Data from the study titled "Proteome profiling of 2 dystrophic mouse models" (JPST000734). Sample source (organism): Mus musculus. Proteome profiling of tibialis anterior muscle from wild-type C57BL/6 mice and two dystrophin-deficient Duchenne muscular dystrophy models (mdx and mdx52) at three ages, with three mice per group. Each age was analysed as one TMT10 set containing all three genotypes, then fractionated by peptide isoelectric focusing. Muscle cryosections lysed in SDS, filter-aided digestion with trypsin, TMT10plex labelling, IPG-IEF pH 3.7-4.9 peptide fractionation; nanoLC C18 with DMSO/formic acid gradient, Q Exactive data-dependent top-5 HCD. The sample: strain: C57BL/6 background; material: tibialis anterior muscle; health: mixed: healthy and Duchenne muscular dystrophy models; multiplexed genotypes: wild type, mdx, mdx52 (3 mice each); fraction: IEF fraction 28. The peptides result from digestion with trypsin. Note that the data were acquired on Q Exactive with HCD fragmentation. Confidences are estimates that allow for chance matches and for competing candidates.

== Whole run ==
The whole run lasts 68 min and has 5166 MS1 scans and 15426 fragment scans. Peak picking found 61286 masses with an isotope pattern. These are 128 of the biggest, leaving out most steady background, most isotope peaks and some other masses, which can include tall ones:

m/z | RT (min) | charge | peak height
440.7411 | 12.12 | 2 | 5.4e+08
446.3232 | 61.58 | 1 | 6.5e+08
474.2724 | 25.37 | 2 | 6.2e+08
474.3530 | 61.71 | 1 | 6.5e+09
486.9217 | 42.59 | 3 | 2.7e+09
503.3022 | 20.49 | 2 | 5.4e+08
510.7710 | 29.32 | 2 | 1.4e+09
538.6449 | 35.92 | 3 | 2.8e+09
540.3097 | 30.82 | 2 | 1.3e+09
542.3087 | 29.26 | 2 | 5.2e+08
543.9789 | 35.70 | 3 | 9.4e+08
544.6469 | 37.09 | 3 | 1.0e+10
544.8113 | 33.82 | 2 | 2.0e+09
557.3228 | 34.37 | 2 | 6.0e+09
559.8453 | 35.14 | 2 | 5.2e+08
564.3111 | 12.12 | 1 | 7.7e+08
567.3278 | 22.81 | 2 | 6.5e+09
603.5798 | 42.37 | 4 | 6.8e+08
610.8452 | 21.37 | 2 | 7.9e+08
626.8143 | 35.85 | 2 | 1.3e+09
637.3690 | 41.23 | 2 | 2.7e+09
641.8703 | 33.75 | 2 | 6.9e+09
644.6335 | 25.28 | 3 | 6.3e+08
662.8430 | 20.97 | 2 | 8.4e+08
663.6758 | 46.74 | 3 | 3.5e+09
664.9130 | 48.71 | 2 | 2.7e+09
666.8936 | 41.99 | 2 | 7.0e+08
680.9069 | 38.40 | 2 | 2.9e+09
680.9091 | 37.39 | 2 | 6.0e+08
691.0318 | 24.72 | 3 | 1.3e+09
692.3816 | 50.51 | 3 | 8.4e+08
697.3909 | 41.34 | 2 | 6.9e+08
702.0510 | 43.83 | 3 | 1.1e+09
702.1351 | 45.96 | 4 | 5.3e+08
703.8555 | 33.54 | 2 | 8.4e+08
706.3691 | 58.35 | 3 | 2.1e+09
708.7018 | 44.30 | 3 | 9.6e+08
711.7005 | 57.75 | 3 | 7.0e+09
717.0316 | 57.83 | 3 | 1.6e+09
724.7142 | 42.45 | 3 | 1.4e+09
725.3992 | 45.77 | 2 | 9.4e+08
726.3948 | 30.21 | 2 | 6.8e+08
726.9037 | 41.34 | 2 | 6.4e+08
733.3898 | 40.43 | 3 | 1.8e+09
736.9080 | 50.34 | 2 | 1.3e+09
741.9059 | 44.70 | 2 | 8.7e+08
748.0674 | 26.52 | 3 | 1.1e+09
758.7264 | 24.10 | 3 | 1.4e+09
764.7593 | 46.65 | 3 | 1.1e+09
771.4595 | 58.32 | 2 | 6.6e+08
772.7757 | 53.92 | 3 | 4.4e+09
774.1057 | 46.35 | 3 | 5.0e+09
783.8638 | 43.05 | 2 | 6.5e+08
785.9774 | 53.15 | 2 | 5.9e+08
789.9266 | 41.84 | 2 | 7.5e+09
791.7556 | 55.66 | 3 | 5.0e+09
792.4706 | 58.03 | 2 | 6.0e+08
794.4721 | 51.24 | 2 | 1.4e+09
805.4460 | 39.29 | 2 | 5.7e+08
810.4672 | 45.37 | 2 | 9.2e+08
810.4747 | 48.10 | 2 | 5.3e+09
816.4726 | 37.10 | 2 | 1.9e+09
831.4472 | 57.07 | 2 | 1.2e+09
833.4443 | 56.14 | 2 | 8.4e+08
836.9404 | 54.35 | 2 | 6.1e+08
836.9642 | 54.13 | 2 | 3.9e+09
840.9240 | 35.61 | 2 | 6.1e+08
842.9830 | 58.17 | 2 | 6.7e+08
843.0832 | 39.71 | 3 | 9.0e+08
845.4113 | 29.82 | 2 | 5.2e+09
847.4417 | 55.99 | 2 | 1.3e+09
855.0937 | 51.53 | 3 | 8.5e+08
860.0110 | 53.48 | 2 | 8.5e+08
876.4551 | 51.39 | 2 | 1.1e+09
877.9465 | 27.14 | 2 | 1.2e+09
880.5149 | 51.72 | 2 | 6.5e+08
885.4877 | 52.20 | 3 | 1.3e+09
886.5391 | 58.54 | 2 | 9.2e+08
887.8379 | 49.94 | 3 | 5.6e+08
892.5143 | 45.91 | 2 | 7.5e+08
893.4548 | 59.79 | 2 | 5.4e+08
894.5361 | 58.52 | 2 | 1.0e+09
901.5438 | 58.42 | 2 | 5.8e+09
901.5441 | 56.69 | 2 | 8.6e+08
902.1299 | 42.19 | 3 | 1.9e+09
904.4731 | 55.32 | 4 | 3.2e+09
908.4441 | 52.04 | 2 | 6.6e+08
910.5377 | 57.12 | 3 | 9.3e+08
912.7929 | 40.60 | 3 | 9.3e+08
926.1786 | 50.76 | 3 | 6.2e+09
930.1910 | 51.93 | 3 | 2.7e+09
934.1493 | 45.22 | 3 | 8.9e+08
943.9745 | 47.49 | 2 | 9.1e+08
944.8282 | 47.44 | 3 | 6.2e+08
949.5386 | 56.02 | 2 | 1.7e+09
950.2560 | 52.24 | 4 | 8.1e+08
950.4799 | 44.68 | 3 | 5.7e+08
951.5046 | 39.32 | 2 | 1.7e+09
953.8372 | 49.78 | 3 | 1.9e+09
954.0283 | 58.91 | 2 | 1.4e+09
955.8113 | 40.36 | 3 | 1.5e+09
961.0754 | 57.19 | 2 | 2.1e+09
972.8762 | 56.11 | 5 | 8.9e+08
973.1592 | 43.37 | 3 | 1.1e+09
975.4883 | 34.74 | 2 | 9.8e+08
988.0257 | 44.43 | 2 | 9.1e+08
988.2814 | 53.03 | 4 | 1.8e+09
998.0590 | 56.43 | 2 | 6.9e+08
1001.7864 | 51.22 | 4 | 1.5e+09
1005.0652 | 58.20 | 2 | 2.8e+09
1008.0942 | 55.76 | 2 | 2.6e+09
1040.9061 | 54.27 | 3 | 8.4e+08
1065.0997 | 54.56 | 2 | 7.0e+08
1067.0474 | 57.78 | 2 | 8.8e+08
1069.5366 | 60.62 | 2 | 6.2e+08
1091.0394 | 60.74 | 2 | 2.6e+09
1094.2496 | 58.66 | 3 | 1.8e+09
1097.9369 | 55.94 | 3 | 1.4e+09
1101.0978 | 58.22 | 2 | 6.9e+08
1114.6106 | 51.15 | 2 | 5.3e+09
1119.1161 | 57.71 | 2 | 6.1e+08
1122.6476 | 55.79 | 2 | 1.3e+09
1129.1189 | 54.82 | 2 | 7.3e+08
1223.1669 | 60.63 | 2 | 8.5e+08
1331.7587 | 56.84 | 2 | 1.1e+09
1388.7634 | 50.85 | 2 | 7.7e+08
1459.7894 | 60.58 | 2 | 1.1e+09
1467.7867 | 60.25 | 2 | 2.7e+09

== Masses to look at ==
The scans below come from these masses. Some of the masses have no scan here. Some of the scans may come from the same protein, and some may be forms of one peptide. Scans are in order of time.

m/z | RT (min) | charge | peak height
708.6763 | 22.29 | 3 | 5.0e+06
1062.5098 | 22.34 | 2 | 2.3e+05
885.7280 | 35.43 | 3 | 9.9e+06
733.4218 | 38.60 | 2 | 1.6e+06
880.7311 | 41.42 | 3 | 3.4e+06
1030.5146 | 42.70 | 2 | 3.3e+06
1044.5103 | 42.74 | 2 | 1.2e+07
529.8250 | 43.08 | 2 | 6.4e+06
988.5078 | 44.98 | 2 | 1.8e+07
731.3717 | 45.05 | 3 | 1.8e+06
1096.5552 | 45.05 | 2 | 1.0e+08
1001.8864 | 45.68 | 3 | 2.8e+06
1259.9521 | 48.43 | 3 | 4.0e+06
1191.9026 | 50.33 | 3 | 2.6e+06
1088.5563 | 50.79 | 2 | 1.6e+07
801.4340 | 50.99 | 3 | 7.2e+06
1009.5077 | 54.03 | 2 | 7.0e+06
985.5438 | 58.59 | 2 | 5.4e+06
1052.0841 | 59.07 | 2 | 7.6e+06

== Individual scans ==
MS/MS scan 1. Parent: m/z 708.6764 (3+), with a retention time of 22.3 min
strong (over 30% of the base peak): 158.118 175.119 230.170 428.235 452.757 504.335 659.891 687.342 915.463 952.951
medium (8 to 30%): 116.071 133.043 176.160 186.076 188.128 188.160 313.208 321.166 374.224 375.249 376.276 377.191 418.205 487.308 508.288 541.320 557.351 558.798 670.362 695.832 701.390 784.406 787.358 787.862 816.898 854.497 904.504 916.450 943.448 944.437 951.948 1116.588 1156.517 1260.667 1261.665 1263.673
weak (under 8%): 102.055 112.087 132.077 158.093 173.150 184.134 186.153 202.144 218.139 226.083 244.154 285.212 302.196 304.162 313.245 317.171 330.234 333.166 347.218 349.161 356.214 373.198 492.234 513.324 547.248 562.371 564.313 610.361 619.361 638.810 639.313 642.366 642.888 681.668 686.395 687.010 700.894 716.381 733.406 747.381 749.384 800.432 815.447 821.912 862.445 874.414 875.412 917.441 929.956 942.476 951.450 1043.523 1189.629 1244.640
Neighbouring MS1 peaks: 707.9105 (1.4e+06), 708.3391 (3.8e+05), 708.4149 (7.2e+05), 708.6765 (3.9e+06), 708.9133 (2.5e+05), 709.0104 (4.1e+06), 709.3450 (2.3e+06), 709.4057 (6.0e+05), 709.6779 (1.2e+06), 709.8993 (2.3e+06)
Fragment ions:
175.119	y1 +R
304.162	y2 +E
418.205	y3 +N
547.248	y4 +E
904.504	y5 +K[+229.1629]
452.757	y5++
1116.588	y7 +PD
558.798	y7++
638.810	y8++ +C[+57.0215]
695.832	y9++ +N
816.898	y11++ +LE
874.414	y12++ +D
492.234	b2 +[+229.1629]-M[+15.9949]D
158.093	y1-NH3
428.235	b2-CH4SO
541.320	b3-CH4SO
670.362	b4-CH4SO
784.406	b5-CH4SO
944.437	b6-CH4SO
1156.517	b8-CH4SO
687.342	precursor-CH4SO+++
102.055	imm. E
112.087	imm. R-NH3
133.043	imm. C(cam)
230.170	cleaved tag
Matches:
  [+229.1629]-M[+15.9949]DLENC[+57.0215]PDK[+229.1629]ENER (high)
Protein: LIM and calponin homology domains-containing protein 1 (Limch1, Q3UH68)

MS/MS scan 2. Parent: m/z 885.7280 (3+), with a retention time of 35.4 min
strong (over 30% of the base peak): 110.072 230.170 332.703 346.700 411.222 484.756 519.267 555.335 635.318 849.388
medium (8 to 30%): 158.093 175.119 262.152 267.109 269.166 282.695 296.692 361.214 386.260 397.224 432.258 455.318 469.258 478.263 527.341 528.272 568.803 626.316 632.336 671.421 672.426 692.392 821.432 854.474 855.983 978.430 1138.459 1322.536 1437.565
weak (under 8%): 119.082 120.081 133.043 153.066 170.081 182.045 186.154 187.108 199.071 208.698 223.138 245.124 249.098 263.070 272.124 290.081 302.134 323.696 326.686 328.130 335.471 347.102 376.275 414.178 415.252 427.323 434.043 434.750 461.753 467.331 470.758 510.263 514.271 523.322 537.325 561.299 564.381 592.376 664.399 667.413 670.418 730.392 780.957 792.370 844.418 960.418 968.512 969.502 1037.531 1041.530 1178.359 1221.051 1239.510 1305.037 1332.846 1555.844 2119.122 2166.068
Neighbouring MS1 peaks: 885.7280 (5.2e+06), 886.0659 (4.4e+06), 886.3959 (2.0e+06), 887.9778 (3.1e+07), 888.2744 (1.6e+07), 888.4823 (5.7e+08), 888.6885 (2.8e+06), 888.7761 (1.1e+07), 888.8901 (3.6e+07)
Fragment ions:
175.119	y1 +R
262.152	y2 +S
432.258	y4 +AV
561.299	y5 +E
632.336	y6 +A
792.370	y7 +C[+57.0215]
849.388	y8 +G
978.430	y9 +E
1138.459	y10 +C[+57.0215]
1239.510	y11 +T
555.335	b2 +[+229.1629]-PK[+100.0160]
692.392	b3 +H
346.700	b3++
821.432	b4 +E
411.222	b4++
968.512	b5 +F
484.756	b5++
528.272	b6++ +S
635.318	b8++ +VD
158.093	y1-NH3
245.124	y2-NH3
960.418	y9-H2O
1437.565	y13-CH4SO
537.325	b2-H2O
269.166	b2-H2O++
1037.531	b6-H2O
519.267	b6-H2O++
568.803	b7-H2O++
626.316	b8-H2O++
527.341	a2
664.399	a3
187.108	int. SV
249.098	int. HE-H2O
263.070	int. DM[+15.9949]
267.109	int. HE
272.124	int. AEA
290.081	int. C[+57.0215]E
302.134	int. SVD
347.102	int. C[+57.0215]EG
414.178	int. HEF
110.072	imm. H
120.081	imm. F
133.043	imm. C(cam)
230.170	cleaved tag
Matches:
  [+229.1629]-PK[+100.0160]HEFSVDM[+15.9949]TC[+57.0215]EGC[+57.0215]AEAVSR (fairly high)
Protein: Copper transport protein ATOX1 (Atox1, O08997)

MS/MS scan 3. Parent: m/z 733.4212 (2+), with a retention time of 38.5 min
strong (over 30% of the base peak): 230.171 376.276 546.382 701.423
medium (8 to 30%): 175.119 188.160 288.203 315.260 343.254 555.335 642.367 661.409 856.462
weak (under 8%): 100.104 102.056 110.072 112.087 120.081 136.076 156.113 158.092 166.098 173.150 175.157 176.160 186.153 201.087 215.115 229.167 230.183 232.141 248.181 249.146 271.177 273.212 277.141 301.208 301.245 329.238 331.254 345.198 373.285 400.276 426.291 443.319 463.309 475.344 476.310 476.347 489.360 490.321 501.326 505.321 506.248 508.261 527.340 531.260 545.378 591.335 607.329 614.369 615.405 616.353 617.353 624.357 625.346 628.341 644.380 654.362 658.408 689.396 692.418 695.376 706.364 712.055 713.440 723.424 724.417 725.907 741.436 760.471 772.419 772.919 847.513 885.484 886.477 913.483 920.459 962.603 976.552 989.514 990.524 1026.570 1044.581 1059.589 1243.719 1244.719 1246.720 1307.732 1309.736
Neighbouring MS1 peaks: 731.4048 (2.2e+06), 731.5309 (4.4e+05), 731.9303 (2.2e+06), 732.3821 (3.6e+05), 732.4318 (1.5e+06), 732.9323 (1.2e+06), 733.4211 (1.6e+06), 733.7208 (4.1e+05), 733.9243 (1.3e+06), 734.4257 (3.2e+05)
Fragment ions:
376.276	y1 +K[+229.1629]
489.360	y2 +L
546.382	y3 +G
661.409	y4 +N[+0.9840]
760.471	y5 +V
847.513	y6 +S
976.552	y7 +E
343.254	b1 +[+229.1629]-I
706.364	b4 +M[+15.9949]ES
920.459	b6 +VN[+0.9840]
644.380	y4-NH3
1059.589	y8-CH4SO
426.291	b2-CH4SO
555.335	b3-CH4SO
642.367	b4-CH4SO
741.436	b5-CH4SO
856.462	b6-CH4SO
913.483	b7-CH4SO
1026.570	b8-CH4SO
315.260	a1
591.335	a3
701.423	precursor-CH4SO++
724.417	precursor-H2O++
102.056	imm. E
230.171	cleaved tag
Matches:
  [+229.1629]-IM[+15.9949]ESVN[+0.9840]GLK[+229.1629] (high)
Protein: Superkiller complex protein 2 (Skic2, Q6NZR5)

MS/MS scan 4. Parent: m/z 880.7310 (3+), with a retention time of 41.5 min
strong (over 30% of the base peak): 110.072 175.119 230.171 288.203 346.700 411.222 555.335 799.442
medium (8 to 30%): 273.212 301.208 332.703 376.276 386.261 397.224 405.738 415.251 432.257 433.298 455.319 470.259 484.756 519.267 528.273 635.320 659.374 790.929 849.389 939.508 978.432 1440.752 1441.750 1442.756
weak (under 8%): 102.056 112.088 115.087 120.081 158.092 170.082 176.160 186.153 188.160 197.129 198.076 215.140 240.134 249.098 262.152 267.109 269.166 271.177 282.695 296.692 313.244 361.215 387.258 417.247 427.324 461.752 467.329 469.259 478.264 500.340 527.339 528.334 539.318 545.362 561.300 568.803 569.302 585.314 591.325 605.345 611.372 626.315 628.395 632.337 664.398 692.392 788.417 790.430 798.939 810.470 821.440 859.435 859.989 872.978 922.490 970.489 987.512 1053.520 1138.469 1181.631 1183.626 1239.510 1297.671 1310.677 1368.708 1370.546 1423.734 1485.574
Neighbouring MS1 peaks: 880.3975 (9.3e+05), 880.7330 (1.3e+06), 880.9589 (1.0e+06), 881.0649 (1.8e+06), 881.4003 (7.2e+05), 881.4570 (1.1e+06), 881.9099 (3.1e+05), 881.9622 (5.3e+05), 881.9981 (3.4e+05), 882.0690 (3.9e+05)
Fragment ions:
175.119	y1 +R
262.152	y2 +S
432.257	y4 +AV
561.300	y5 +E
632.337	y6 +A
849.389	y8 +GC[+57.0215]
978.432	y9 +E
1138.469	y10 +C[+57.0215]
1239.510	y11 +T
1370.546	y12 +M
1485.574	y13 +D
555.335	b2 +[+229.1629]-PK[+100.0160]
692.392	b3 +H
346.700	b3++
821.440	b4 +E
411.222	b4++
484.756	b5++ +F
528.273	b6++ +S
635.320	b8++ +VD
158.092	y1-NH3
269.166	b2-H2O++
519.267	b6-H2O++
568.803	b7-H2O++
626.315	b8-H2O++
527.339	a2
664.398	a3
102.056	imm. E
110.072	imm. H
112.088	imm. R-NH3
120.081	imm. F
230.171	cleaved tag
569.302	b7-H2O++ iso1
Matches:
  [+229.1629]-PK[+100.0160]HEFSVDMTC[+57.0215]EGC[+57.0215]AEAVSR with an M+1 precursor (fairly high)
Protein: Copper transport protein ATOX1 (Atox1, O08997)

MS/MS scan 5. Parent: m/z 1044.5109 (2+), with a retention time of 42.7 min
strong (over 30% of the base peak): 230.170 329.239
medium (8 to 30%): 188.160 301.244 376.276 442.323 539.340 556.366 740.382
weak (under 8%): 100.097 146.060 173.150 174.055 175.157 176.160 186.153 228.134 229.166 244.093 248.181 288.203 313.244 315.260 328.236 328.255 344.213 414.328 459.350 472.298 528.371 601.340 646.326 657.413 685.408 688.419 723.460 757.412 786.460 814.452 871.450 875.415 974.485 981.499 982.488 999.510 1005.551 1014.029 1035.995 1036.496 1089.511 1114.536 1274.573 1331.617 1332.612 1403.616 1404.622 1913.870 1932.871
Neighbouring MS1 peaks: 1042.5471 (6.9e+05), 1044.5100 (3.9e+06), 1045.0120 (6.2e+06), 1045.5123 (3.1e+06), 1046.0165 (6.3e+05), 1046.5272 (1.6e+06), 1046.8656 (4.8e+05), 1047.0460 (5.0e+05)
Fragment ions:
376.276	y1 +K[+229.1629]
539.340	y2 +Y
757.412	y3 +W[+31.9898]
871.450	y4 +N
999.510	y5 +Q
1114.536	y6 +D
1274.573	y7 +C[+57.0215]
1403.616	y8 +E
329.239	b1 +[+229.1629]-V
442.323	b2 +L
556.366	b3 +N
685.408	b4 +E
814.452	b5 +E
974.485	b6 +C[+57.0215]
1089.511	b7 +D
1331.617	b9 +QN
740.382	y3-NH3
982.488	y5-NH3
301.244	a1
414.328	a2
528.371	a3
657.413	a4
786.460	a5
1035.995	precursor-NH3++
228.134	int. LN
244.093	int. NE
230.170	cleaved tag
1036.496	precursor-NH3++ iso1
1332.612	b9 iso1
1404.622	y8 iso1
Matches:
  [+229.1629]-VLNEEC[+57.0215]DQNW[+31.9898]YK[+229.1629] (fairly high)
Protein: Growth factor receptor-bound protein 2 (Grb2, Q60631)

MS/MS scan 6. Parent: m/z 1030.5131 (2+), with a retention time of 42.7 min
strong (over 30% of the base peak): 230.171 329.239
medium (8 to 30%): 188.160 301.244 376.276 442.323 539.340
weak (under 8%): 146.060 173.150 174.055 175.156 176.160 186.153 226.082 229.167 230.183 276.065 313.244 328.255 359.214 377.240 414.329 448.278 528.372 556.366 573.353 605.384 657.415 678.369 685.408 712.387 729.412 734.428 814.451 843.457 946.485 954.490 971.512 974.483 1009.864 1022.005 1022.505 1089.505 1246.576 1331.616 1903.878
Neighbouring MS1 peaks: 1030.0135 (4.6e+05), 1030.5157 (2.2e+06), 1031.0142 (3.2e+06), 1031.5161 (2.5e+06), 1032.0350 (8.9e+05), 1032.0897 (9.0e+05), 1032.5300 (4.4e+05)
Compared with scan 5, the neutral mass is about 28.00 Da lighter. The peaks in common include scan 5's b3, b4, b5, b6, b7, b9, y1 and y2. Shifted by that mass: scan 5's y3 to 729.412, y4 to 843.457, y5 to 971.512, y7 to 1246.576.
Fragment ions:
376.276	y1 +K[+229.1629]
539.340	y2 +Y
729.412	y3 +W[+3.9949]
843.457	y4 +N
971.512	y5 +Q
1246.576	y7 +C[+57.0215]D
329.239	b1 +[+229.1629]-V
442.323	b2 +L
556.366	b3 +N
685.408	b4 +E
814.451	b5 +E
974.483	b6 +C[+57.0215]
1089.505	b7 +D
1331.616	b9 +QN
712.387	y3-NH3
954.490	y5-NH3
301.244	a1
414.329	a2
528.372	a3
657.415	a4
946.485	a6
1022.005	precursor-NH3++
276.065	int. C[+57.0215]D
230.171	cleaved tag
1022.505	precursor-NH3++ iso1
Matches:
  [+229.1629]-VLNEEC[+57.0215]DQNW[+3.9949]YK[+229.1629] (fairly high)
Protein: Growth factor receptor-bound protein 2 (Grb2, Q60631)

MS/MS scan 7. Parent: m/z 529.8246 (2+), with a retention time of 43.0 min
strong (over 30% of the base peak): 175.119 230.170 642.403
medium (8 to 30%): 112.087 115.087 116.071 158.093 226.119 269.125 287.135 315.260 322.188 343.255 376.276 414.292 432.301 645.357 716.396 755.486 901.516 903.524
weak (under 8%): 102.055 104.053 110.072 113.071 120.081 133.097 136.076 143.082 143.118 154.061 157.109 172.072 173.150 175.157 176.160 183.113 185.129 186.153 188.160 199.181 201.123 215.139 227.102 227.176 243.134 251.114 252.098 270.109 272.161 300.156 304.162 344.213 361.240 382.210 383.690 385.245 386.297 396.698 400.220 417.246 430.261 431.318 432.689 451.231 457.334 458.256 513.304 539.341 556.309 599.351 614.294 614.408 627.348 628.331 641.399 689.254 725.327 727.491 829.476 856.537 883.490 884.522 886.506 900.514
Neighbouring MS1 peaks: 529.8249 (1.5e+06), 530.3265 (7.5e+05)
Fragment ions:
175.119	y1 +R
304.162	y2 +E
417.246	y3 +I
645.357	y5 +DL
716.396	y6 +A
343.255	b1 +[+229.1629]-L
414.292	b2 +A
642.403	b4 +DL
755.486	b5 +I
884.522	b6 +E
157.109	y1-H2O
158.093	y1-NH3
287.135	y2-NH3
400.220	y3-NH3
513.304	y4-NH3
627.348	y5-H2O
628.331	y5-NH3
315.260	a1
386.297	a2
614.408	a4
727.491	a5
856.537	a6
199.181	int. LI-CO
215.139	int. IE-CO
227.176	int. LI
243.134	int. IE
300.156	int. ADL
102.055	imm. E
112.087	imm. R-NH3
230.170	cleaved tag
Matches:
  [+229.1629]-LADLIER (medium)
  [+229.1629]-IADIIER (very low)
The I/L forms fit the peaks equally well.
Protein: Aldehyde dehydrogenase, mitochondrial (Aldh2, P47738) (or a close relative), if the peptide is right

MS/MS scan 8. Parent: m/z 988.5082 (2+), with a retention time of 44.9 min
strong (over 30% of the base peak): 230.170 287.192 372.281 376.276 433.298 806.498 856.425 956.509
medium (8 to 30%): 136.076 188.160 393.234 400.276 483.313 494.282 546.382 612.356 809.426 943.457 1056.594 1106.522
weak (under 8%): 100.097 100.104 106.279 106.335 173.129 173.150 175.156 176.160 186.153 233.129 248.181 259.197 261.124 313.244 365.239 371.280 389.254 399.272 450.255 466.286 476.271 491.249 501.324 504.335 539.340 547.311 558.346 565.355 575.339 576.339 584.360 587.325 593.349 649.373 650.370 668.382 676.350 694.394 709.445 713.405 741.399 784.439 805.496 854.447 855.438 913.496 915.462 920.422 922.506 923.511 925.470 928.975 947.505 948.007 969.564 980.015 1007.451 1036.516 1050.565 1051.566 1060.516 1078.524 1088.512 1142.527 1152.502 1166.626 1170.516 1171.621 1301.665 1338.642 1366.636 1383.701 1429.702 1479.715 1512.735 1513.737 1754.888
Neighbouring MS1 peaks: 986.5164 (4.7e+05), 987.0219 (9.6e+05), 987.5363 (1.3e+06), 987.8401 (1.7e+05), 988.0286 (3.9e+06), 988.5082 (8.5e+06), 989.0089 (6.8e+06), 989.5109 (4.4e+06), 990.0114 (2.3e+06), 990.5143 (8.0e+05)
Fragment ions:
376.276	y1 +K[+229.1629]
433.298	y2 +G
546.382	y3 +I
709.445	y4 +Y
806.498	y5 +P
969.564	y6 +Y
1056.594	y7 +S
1171.621	y8 +D
1429.702	y10 +EE
287.192	b1 +[+229.1629]-G
400.276	b2 +I
547.311	b3 +M[+15.9949]
676.350	b4 +E
920.422	b6 +ED
1007.451	b7 +S
1170.516	b8 +Y
1512.735	y11-CH4SO
483.313	b3-CH4SO
612.356	b4-CH4SO
741.399	b5-CH4SO
856.425	b6-CH4SO
943.457	b7-CH4SO
1106.522	b8-CH4SO
1152.502	b8-H2O
1366.636	b10-CH4SO
1479.715	b11-CH4SO
259.197	a1
372.281	a2
1142.527	a8
956.509	precursor-CH4SO++
233.129	int. YP-CO
261.124	int. YP
136.076	imm. Y
230.170	cleaved tag
1513.737	y11-CH4SO iso1
Matches:
  [+229.1629]-GIM[+15.9949]EEDSYPYIGK[+229.1629] (high)
Protein: Pro-cathepsin H (Ctsh, P49935)

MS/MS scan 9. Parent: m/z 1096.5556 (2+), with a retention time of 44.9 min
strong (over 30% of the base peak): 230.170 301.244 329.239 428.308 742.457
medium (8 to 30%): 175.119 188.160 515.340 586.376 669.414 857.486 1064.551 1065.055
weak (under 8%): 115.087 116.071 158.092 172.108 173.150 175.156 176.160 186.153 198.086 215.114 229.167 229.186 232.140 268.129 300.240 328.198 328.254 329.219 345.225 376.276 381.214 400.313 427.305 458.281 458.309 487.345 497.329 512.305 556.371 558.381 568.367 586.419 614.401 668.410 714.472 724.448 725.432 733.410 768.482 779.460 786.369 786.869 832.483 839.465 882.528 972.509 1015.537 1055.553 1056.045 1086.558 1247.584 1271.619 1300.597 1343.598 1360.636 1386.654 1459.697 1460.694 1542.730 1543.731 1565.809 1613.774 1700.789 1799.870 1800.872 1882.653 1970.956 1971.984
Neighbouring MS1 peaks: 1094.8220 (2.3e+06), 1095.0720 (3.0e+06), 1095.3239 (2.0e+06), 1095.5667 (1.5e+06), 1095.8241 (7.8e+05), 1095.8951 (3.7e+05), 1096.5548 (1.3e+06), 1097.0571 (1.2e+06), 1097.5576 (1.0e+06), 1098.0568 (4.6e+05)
Fragment ions:
175.119	y1 +R
232.140	y2 +G
345.225	y3 +L
458.309	y4 +L
614.401	y6 +GV
742.457	y7 +Q
857.486	y8 +D
972.509	y9 +D
1086.558	y10 +N
1360.636	y12 +NC[+57.0215]
1459.697	y13 +V
329.239	b1 +[+229.1629]-V
428.308	b2 +V
515.340	b3 +S
586.376	b4 +A
733.410	b5 +M[+15.9949]
832.483	b6 +V
158.092	y1-NH3
215.114	y2-NH3
328.198	y3-NH3
725.432	y7-NH3
1343.598	y12-NH3
1542.730	y14-CH4SO
1613.774	y15-CH4SO
1799.870	y17-CH4SO
497.329	b3-H2O
568.367	b4-H2O
669.414	b5-CH4SO
768.482	b6-CH4SO
882.528	b7-CH4SO
1271.619	b10-CH4SO
1386.654	b11-CH4SO
301.244	a1
400.313	a2
487.345	a3
558.381	a4
1064.551	precursor-CH4SO++
230.170	cleaved tag
1065.055	precursor-CH4SO++ iso1
1460.694	y13 iso1
Matches:
  [+229.1629]-VVSAM[+15.9949]VNC[+57.0215]NDDQGVLLGR (high)
Protein: Protein-glutamine gamma-glutamyltransferase 2 (Tgm2, P21981)

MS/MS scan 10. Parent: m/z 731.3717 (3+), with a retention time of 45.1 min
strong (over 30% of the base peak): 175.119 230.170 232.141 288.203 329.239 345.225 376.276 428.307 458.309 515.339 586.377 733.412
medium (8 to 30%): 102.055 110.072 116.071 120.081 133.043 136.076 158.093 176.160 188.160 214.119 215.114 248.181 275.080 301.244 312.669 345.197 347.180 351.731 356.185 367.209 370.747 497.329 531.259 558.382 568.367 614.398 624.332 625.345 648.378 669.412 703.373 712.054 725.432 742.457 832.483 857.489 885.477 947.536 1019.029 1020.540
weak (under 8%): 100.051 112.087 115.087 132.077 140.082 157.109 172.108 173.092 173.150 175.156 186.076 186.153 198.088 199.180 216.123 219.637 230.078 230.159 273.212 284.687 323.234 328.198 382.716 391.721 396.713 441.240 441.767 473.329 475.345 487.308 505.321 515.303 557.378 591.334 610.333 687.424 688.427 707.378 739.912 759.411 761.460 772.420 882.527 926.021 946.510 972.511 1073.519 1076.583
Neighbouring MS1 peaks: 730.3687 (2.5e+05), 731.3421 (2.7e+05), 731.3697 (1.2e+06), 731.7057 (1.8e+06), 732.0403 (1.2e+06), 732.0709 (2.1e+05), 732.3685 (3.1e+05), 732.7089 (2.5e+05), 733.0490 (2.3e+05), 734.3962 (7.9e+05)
The same neutral mass as scan 9, in a different charge state and at about the same time. Recurring here: that scan's y1, y2, y3, y4, y6, y7, y8 and y9.
Fragment ions:
175.119	y1 +R
232.141	y2 +G
345.225	y3 +L
458.309	y4 +L
557.378	y5 +V
614.398	y6 +G
742.457	y7 +Q
857.489	y8 +D
972.511	y9 +D
329.239	b1 +[+229.1629]-V
428.307	b2 +V
515.339	b3 +S
586.377	b4 +A
733.412	b5 +M[+15.9949]
832.483	b6 +V
157.109	y1-H2O
158.093	y1-NH3
215.114	y2-NH3
328.198	y3-NH3
725.432	y7-NH3
497.329	b3-H2O
568.367	b4-H2O
669.412	b5-CH4SO
882.527	b7-CH4SO
301.244	a1
558.382	a4
214.119	int. VN
230.078	int. ND
275.080	int. NC[+57.0215]
112.087	imm. R-NH3
133.043	imm. C(cam)
230.170	cleaved tag
Matches:
  [+229.1629]-VVSAM[+15.9949]VNC[+57.0215]NDDQGVLLGR (high)
Protein: Protein-glutamine gamma-glutamyltransferase 2 (Tgm2, P21981)

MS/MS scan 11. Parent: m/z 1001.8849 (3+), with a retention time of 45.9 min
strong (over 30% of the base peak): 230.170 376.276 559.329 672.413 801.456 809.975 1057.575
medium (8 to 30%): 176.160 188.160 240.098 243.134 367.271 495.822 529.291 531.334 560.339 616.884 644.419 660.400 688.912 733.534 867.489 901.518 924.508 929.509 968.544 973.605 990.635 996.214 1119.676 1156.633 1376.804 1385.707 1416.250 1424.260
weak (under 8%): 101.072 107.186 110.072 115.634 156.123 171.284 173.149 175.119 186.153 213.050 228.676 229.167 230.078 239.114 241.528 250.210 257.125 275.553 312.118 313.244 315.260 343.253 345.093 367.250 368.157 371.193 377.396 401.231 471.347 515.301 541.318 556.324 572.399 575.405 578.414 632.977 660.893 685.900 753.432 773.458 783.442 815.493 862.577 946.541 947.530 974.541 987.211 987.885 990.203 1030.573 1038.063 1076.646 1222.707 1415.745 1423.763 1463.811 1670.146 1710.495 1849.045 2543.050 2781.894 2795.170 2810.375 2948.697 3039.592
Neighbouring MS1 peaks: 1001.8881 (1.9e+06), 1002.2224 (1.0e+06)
Fragment ions:
376.276	y1 +K[+229.1629]
733.534	y2 +K[+229.1629]
367.271	y2++
862.577	y3 +E
990.635	y4 +Q
495.822	y4++
1119.676	y5 +E
560.339	y5++
616.884	y6++ +L
660.400	y7++ +S
1376.804	y8 +G
688.912	y8++
753.432	y9++ +E
809.975	y10++ +L
867.489	y11++ +D
974.541	y13++ +VD
1385.707	b9
973.605	y4-NH3
801.456	y10-NH3++
996.214	precursor-NH3+++
371.193	int. LEQ
101.072	imm. Q
230.170	cleaved tag
Matches:
  [+229.1629]-VK[+100.0160]LEQQ[+0.9840]VDDLEGSLEQEK[+229.1629]K[+229.1629] (low)
  [+229.1629]-VK[+100.0160]LEQ[+0.9840]QVDDLEGSLEQEK[+229.1629]K[+229.1629] (low)
Protein: Myosin-6 (Myh6, Q02566) (or a close relative)

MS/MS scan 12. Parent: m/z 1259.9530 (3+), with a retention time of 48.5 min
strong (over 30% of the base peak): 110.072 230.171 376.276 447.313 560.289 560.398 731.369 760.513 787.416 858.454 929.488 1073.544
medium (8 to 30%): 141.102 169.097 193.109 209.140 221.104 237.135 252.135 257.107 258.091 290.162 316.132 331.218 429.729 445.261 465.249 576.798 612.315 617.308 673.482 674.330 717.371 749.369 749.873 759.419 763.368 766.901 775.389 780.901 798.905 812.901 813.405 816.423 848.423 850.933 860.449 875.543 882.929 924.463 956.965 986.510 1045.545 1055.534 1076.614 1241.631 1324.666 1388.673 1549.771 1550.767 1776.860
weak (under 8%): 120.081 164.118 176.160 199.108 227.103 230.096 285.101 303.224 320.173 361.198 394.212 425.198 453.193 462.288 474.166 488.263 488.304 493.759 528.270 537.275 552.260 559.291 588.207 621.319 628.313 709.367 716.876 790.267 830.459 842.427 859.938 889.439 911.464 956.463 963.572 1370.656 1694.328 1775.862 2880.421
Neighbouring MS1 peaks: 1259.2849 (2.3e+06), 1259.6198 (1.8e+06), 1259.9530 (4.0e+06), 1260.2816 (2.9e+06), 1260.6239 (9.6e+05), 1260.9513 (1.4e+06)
Fragment ions:
376.276	y1 +K[+229.1629]
447.313	y2 +A
560.398	y3 +I
673.482	y4 +L
760.513	y5 +S
875.543	y6 +D
1076.614	y8 +NS
1549.771	y12
775.389	y12++
1775.862	y14 +PE
331.218	b1 +[+229.1629]-T
445.261	b2 +N
560.289	b3 +D
617.308	b4 +G
674.330	b5 +G
787.416	b6 +L
858.454	b7 +A
929.488	b8 +A
986.510	b9 +G
1073.544	b10 +S
1241.631	b12 +PA
1388.673	b13 +M[+15.9949]
763.368	b14++ +H
812.901	b15++ +V
848.423	b16++ +A
1055.534	b10-H2O
1324.666	b13-CH4SO
1370.656	b13-H2O
882.929	b17-H2O++
956.463	b18-H2O++
956.965	b18-NH3++
303.224	a1
759.419	a6
830.459	a7
1045.545	a10
141.102	int. PA-CO
169.097	int. PA
199.108	int. PE-CO
209.140	int. HV-CO
227.103	int. PE
230.096	int. PC[+57.0215]-CO
237.135	int. HV
257.107	int. M[+15.9949]H-CO
258.091	int. PC[+57.0215]
285.101	int. M[+15.9949]H
316.132	int. PAM[+15.9949]
453.193	int. PAM[+15.9949]H
474.166	int. PC[+57.0215]TD
552.260	int. PAM[+15.9949]HV
588.207	int. PC[+57.0215]TDN
110.072	imm. H
120.081	imm. F
230.171	cleaved tag
813.405	b15++ iso1
1550.767	y12 iso1
1776.860	y14 iso1
Matches:
  [+229.1629]-TNDGGLAAGSPAM[+15.9949]HVASFAPEPC[+57.0215]TDNSDSLIAK[+229.1629] with an M+2 precursor (high)
Protein: A-kinase anchor protein 8 (Akap8, Q9DBR0)

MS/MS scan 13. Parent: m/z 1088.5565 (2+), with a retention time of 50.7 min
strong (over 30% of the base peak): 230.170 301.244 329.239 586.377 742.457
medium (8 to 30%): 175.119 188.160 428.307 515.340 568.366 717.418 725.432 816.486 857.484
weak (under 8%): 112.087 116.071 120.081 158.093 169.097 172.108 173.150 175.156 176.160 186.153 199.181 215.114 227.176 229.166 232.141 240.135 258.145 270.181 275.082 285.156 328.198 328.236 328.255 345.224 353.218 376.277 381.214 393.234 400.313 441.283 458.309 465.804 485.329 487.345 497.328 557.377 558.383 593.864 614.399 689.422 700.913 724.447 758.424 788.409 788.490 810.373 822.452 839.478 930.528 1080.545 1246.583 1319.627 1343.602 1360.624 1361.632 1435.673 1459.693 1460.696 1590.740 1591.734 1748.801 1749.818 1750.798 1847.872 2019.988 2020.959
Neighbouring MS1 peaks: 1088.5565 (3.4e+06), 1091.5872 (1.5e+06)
Compared with scan 10, this peptide measures about 15.99 Da lighter. Recurring here: scan 10's y1, y2, y3, y4, y5, y6, y7 and y8. Moved by the same mass: scan 10's b5 to 717.418, b6 to 816.486.
Fragment ions:
175.119	y1 +R
232.141	y2 +G
345.224	y3 +L
458.309	y4 +L
557.377	y5 +V
614.399	y6 +G
742.457	y7 +Q
857.484	y8 +D
1246.583	y11 +C[+57.0215]ND
1360.624	y12 +N
1459.693	y13 +V
1590.740	y14 +M
1748.801	y16 +SA
1847.872	y17 +V
329.239	b1 +[+229.1629]-V
428.307	b2 +V
515.340	b3 +S
586.377	b4 +A
717.418	b5 +M
816.486	b6 +V
930.528	b7 +N
1319.627	b10 +C[+57.0215]ND
158.093	y1-NH3
215.114	y2-NH3
328.198	y3-NH3
441.283	y4-NH3
725.432	y7-NH3
839.478	y8-H2O
1343.602	y12-NH3
497.328	b3-H2O
568.366	b4-H2O
301.244	a1
400.313	a2
487.345	a3
558.383	a4
689.422	a5
788.490	a6
199.181	int. LL-CO
227.176	int. LL
240.135	int. VSA-H2O
258.145	int. VSA
270.181	int. GVL
275.082	int. NC[+57.0215]
285.156	int. QGV
112.087	imm. R-NH3
230.170	cleaved tag
1361.632	y12 iso1
1460.696	y13 iso1
1591.734	y14 iso1
1749.818	y16 iso1
Matches:
  [+229.1629]-VVSAMVNC[+57.0215]NDDQGVLLGR (high)
Protein: Protein-glutamine gamma-glutamyltransferase 2 (Tgm2, P21981)

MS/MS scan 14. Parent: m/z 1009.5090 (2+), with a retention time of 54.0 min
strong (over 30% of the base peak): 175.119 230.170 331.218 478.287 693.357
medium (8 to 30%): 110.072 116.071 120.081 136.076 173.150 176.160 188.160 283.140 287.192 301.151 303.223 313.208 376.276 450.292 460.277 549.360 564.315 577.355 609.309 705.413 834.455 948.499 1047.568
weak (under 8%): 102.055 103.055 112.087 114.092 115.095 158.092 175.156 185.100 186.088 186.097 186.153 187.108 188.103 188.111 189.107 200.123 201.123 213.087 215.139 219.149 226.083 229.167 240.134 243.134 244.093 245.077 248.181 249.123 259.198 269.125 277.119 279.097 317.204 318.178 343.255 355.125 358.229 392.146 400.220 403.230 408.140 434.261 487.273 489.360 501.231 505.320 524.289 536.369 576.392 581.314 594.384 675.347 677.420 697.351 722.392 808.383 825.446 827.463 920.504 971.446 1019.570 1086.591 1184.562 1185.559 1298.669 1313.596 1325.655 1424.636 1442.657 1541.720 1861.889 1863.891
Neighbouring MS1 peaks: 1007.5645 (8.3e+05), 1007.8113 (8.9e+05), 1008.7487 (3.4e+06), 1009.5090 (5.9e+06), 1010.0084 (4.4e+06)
Fragment ions:
175.119	y1 +R
318.178	y2 +E[+14.0157]
564.315	y4 +FV
693.357	y5 +E
808.383	y6 +D
971.446	y7 +Y
1184.562	y9 +NV
1313.596	y10 +E
331.218	b1 +[+229.1629]-T
478.287	b2 +F
577.355	b3 +V
705.413	b4 +Q
834.455	b5 +E
948.499	b6 +N
1047.568	b7 +V
1325.655	b9 +YD
158.092	y1-NH3
301.151	y2-NH3
400.220	y3-NH3
675.347	y5-H2O
1424.636	y11-NH3
460.277	b2-H2O
303.223	a1
450.292	a2
549.360	a3
677.420	a4
920.504	a6
1019.570	a7
215.139	int. VE[+14.0157]-CO
226.083	int. EN-H2O
243.134	int. VE[+14.0157]
244.093	int. EN
245.077	int. DE
249.123	int. EF-CO
277.119	int. EF
279.097	int. YD
392.146	int. DEF
408.140	int. YDE
102.055	imm. E
112.087	imm. R-NH3
120.081	imm. F
136.076	imm. Y
230.170	cleaved tag
1185.559	y9 iso1
Matches:
  [+229.1629]-TFVQENVYDEFVE[+14.0157]R (fairly high)
Protein: Aldehyde dehydrogenase, mitochondrial (Aldh2, P47738)

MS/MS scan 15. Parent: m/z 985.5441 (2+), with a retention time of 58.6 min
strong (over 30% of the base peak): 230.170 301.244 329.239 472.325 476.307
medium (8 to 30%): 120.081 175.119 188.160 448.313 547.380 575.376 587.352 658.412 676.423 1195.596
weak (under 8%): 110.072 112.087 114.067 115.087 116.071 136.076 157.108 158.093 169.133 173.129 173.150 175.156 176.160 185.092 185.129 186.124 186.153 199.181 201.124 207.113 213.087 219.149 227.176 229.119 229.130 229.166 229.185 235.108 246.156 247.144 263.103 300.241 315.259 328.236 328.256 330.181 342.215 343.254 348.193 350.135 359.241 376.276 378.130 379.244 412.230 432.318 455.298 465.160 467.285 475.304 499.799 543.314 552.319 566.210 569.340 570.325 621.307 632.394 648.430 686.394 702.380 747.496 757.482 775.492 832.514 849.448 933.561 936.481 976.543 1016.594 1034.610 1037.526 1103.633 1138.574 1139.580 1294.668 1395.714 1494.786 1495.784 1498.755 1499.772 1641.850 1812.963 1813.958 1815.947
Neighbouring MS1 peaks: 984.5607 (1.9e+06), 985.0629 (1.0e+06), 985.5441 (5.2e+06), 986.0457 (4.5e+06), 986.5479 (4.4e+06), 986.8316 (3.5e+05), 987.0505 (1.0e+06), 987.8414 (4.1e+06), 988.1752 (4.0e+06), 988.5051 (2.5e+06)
Fragment ions:
175.119	y1 +R
246.156	y2 +A
359.241	y3 +I
472.325	y4 +L
587.352	y5 +D
702.380	y6 +D
849.448	y7 +F
936.481	y8 +S
1037.526	y9 +T
1138.574	y10 +T
1195.596	y11 +G
1294.668	y12 +V
1395.714	y13 +T
1494.786	y14 +V
1641.850	y15 +F
329.239	b1 +[+229.1629]-V
476.307	b2 +F
575.376	b3 +V
676.423	b4 +T
775.492	b5 +V
832.514	b6 +G
933.561	b7 +T
1034.610	b8 +T
1498.755	b12
157.108	y1-H2O
158.093	y1-NH3
229.130	y2-NH3
342.215	y3-NH3
455.298	y4-NH3
569.340	y5-H2O
570.325	y5-NH3
658.412	b4-H2O
757.482	b5-H2O
1016.594	b8-H2O
1103.633	b9-H2O
301.244	a1
448.313	a2
547.380	a3
648.430	a4
747.496	a5
976.543	precursor-H2O++
173.129	int. VT-CO
185.129	int. IA
199.181	int. LI-CO
201.124	int. VT
207.113	int. SF-CO
219.149	int. FV-CO
227.176	int. LI
229.119	int. DL
235.108	int. SF
247.144	int. FV
263.103	int. FD
330.181	int. FVT-H2O
348.193	int. FVT
350.135	int. SFD
378.130	int. FDD
465.160	int. SFDD
112.087	imm. R-NH3
120.081	imm. F
230.170	cleaved tag
1139.580	y10 iso1
1495.784	y14 iso1
1499.772	b12 iso1
Matches:
  [+229.1629]-VFVTVGTTSFDDLIAR (high)
Protein: UDP-N-acetylglucosamine transferase subunit ALG13 (Glt28d2, Q8BML3)

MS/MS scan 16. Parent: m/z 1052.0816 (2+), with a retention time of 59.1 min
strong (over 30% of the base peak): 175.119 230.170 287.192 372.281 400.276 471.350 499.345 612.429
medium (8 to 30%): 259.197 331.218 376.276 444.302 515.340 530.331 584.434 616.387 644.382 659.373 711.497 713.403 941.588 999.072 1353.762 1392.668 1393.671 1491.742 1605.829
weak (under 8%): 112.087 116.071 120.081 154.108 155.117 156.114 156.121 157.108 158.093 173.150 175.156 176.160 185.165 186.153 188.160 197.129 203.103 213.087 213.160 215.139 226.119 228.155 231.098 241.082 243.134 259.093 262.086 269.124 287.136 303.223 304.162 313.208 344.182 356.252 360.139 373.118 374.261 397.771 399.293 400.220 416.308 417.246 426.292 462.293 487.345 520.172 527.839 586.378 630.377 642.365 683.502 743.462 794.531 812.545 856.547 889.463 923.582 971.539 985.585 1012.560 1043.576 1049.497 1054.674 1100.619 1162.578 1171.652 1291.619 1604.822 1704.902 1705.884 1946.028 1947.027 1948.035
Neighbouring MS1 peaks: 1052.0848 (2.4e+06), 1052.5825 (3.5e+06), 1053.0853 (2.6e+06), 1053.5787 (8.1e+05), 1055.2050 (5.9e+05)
Fragment ions:
175.119	y1 +R
304.162	y2 +E
417.246	y3 +L
530.331	y4 +L
659.373	y5 +E
889.463	y7 +TE
1049.497	y8 +C[+57.0215]
1162.578	y9 +L
1291.619	y10 +E
1392.668	y11 +T
1491.742	y12 +V
1604.822	y13 +I
287.192	b1 +[+229.1629]-G
400.276	b2 +L
499.345	b3 +V
612.429	b4 +I
711.497	b5 +V
812.545	b6 +T
941.588	b7 +E
1054.674	b8 +L
157.108	y1-H2O
158.093	y1-NH3
287.136	y2-NH3
400.220	y3-NH3
794.531	b6-H2O
923.582	b7-H2O
259.197	a1
372.281	a2
471.350	a3
584.434	a4
683.502	a5
1043.576	precursor-NH3++
185.165	int. LV-CO
203.103	int. TE-CO
213.087	int. TE-H2O
213.160	int. LV
215.139	int. EL-CO
231.098	int. TE
241.082	int. EE-H2O
243.134	int. EL
259.093	int. EE
262.086	int. C[+57.0215]T
344.182	int. TEL
360.139	int. TEE
520.172	int. C[+57.0215]TEE
112.087	imm. R-NH3
230.170	cleaved tag
1393.671	y11 iso1
1605.829	y13 iso1
Matches:
  [+229.1629]-GLVIVTELC[+57.0215]TEELLER (high)
Protein: Striated muscle-specific serine/threonine-protein kinase (Speg, Q62407)

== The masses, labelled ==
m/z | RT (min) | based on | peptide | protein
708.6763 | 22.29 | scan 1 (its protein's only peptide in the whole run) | [+229.1629]-M[+15.9949]DLENC[+57.0215]PDK[+229.1629]ENER | Limch1 (rests on one peptide)
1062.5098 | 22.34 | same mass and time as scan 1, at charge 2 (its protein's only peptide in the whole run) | [+229.1629]-M[+15.9949]DLENC[+57.0215]PDK[+229.1629]ENER | Limch1 (rests on one peptide)
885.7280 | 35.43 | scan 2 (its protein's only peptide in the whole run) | [+229.1629]-PK[+100.0160]HEFSVDM[+15.9949]TC[+57.0215]EGC[+57.0215]AEAVSR | Atox1 (rests on one peptide)
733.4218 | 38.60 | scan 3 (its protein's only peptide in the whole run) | [+229.1629]-IM[+15.9949]ESVN[+0.9840]GLK[+229.1629] | Skic2 (rests on one peptide)
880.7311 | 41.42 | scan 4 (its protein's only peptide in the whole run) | [+229.1629]-PK[+100.0160]HEFSVDMTC[+57.0215]EGC[+57.0215]AEAVSR with an M+1 precursor | Atox1 (rests on one peptide)
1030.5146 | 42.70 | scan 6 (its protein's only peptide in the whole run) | [+229.1629]-VLNEEC[+57.0215]DQNW[+3.9949]YK[+229.1629] | Grb2 (rests on one peptide)
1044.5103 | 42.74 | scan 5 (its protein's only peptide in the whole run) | [+229.1629]-VLNEEC[+57.0215]DQNW[+31.9898]YK[+229.1629] | Grb2 (rests on one peptide)
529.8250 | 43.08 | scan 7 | [+229.1629]-LADLIER (uncertain) | Aldh2 (or a close relative), if the peptide is right
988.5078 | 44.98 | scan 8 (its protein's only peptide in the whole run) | [+229.1629]-GIM[+15.9949]EEDSYPYIGK[+229.1629] | Ctsh (rests on one peptide)
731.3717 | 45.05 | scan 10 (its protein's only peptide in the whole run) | [+229.1629]-VVSAM[+15.9949]VNC[+57.0215]NDDQGVLLGR | Tgm2 (rests on one peptide)
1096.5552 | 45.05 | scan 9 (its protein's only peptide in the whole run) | [+229.1629]-VVSAM[+15.9949]VNC[+57.0215]NDDQGVLLGR | Tgm2 (rests on one peptide)
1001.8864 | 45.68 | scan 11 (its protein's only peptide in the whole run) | [+229.1629]-VK[+100.0160]LEQQ[+0.9840]VDDLEGSLEQEK[+229.1629]K[+229.1629] (uncertain) | Myh6 (or a close relative) (rests on one peptide)
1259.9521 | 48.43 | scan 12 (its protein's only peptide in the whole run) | [+229.1629]-TNDGGLAAGSPAM[+15.9949]HVASFAPEPC[+57.0215]TDNSDSLIAK[+229.1629] with an M+2 precursor | Akap8 (rests on one peptide)
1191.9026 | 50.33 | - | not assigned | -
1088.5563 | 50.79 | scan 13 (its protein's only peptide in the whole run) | [+229.1629]-VVSAMVNC[+57.0215]NDDQGVLLGR | Tgm2 (rests on one peptide)
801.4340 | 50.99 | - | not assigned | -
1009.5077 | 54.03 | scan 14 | [+229.1629]-TFVQENVYDEFVE[+14.0157]R | Aldh2
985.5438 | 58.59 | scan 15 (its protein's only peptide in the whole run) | [+229.1629]-VFVTVGTTSFDDLIAR | Glt28d2 (rests on one peptide)
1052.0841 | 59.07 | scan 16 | [+229.1629]-GLVIVTELC[+57.0215]TEELLER | Speg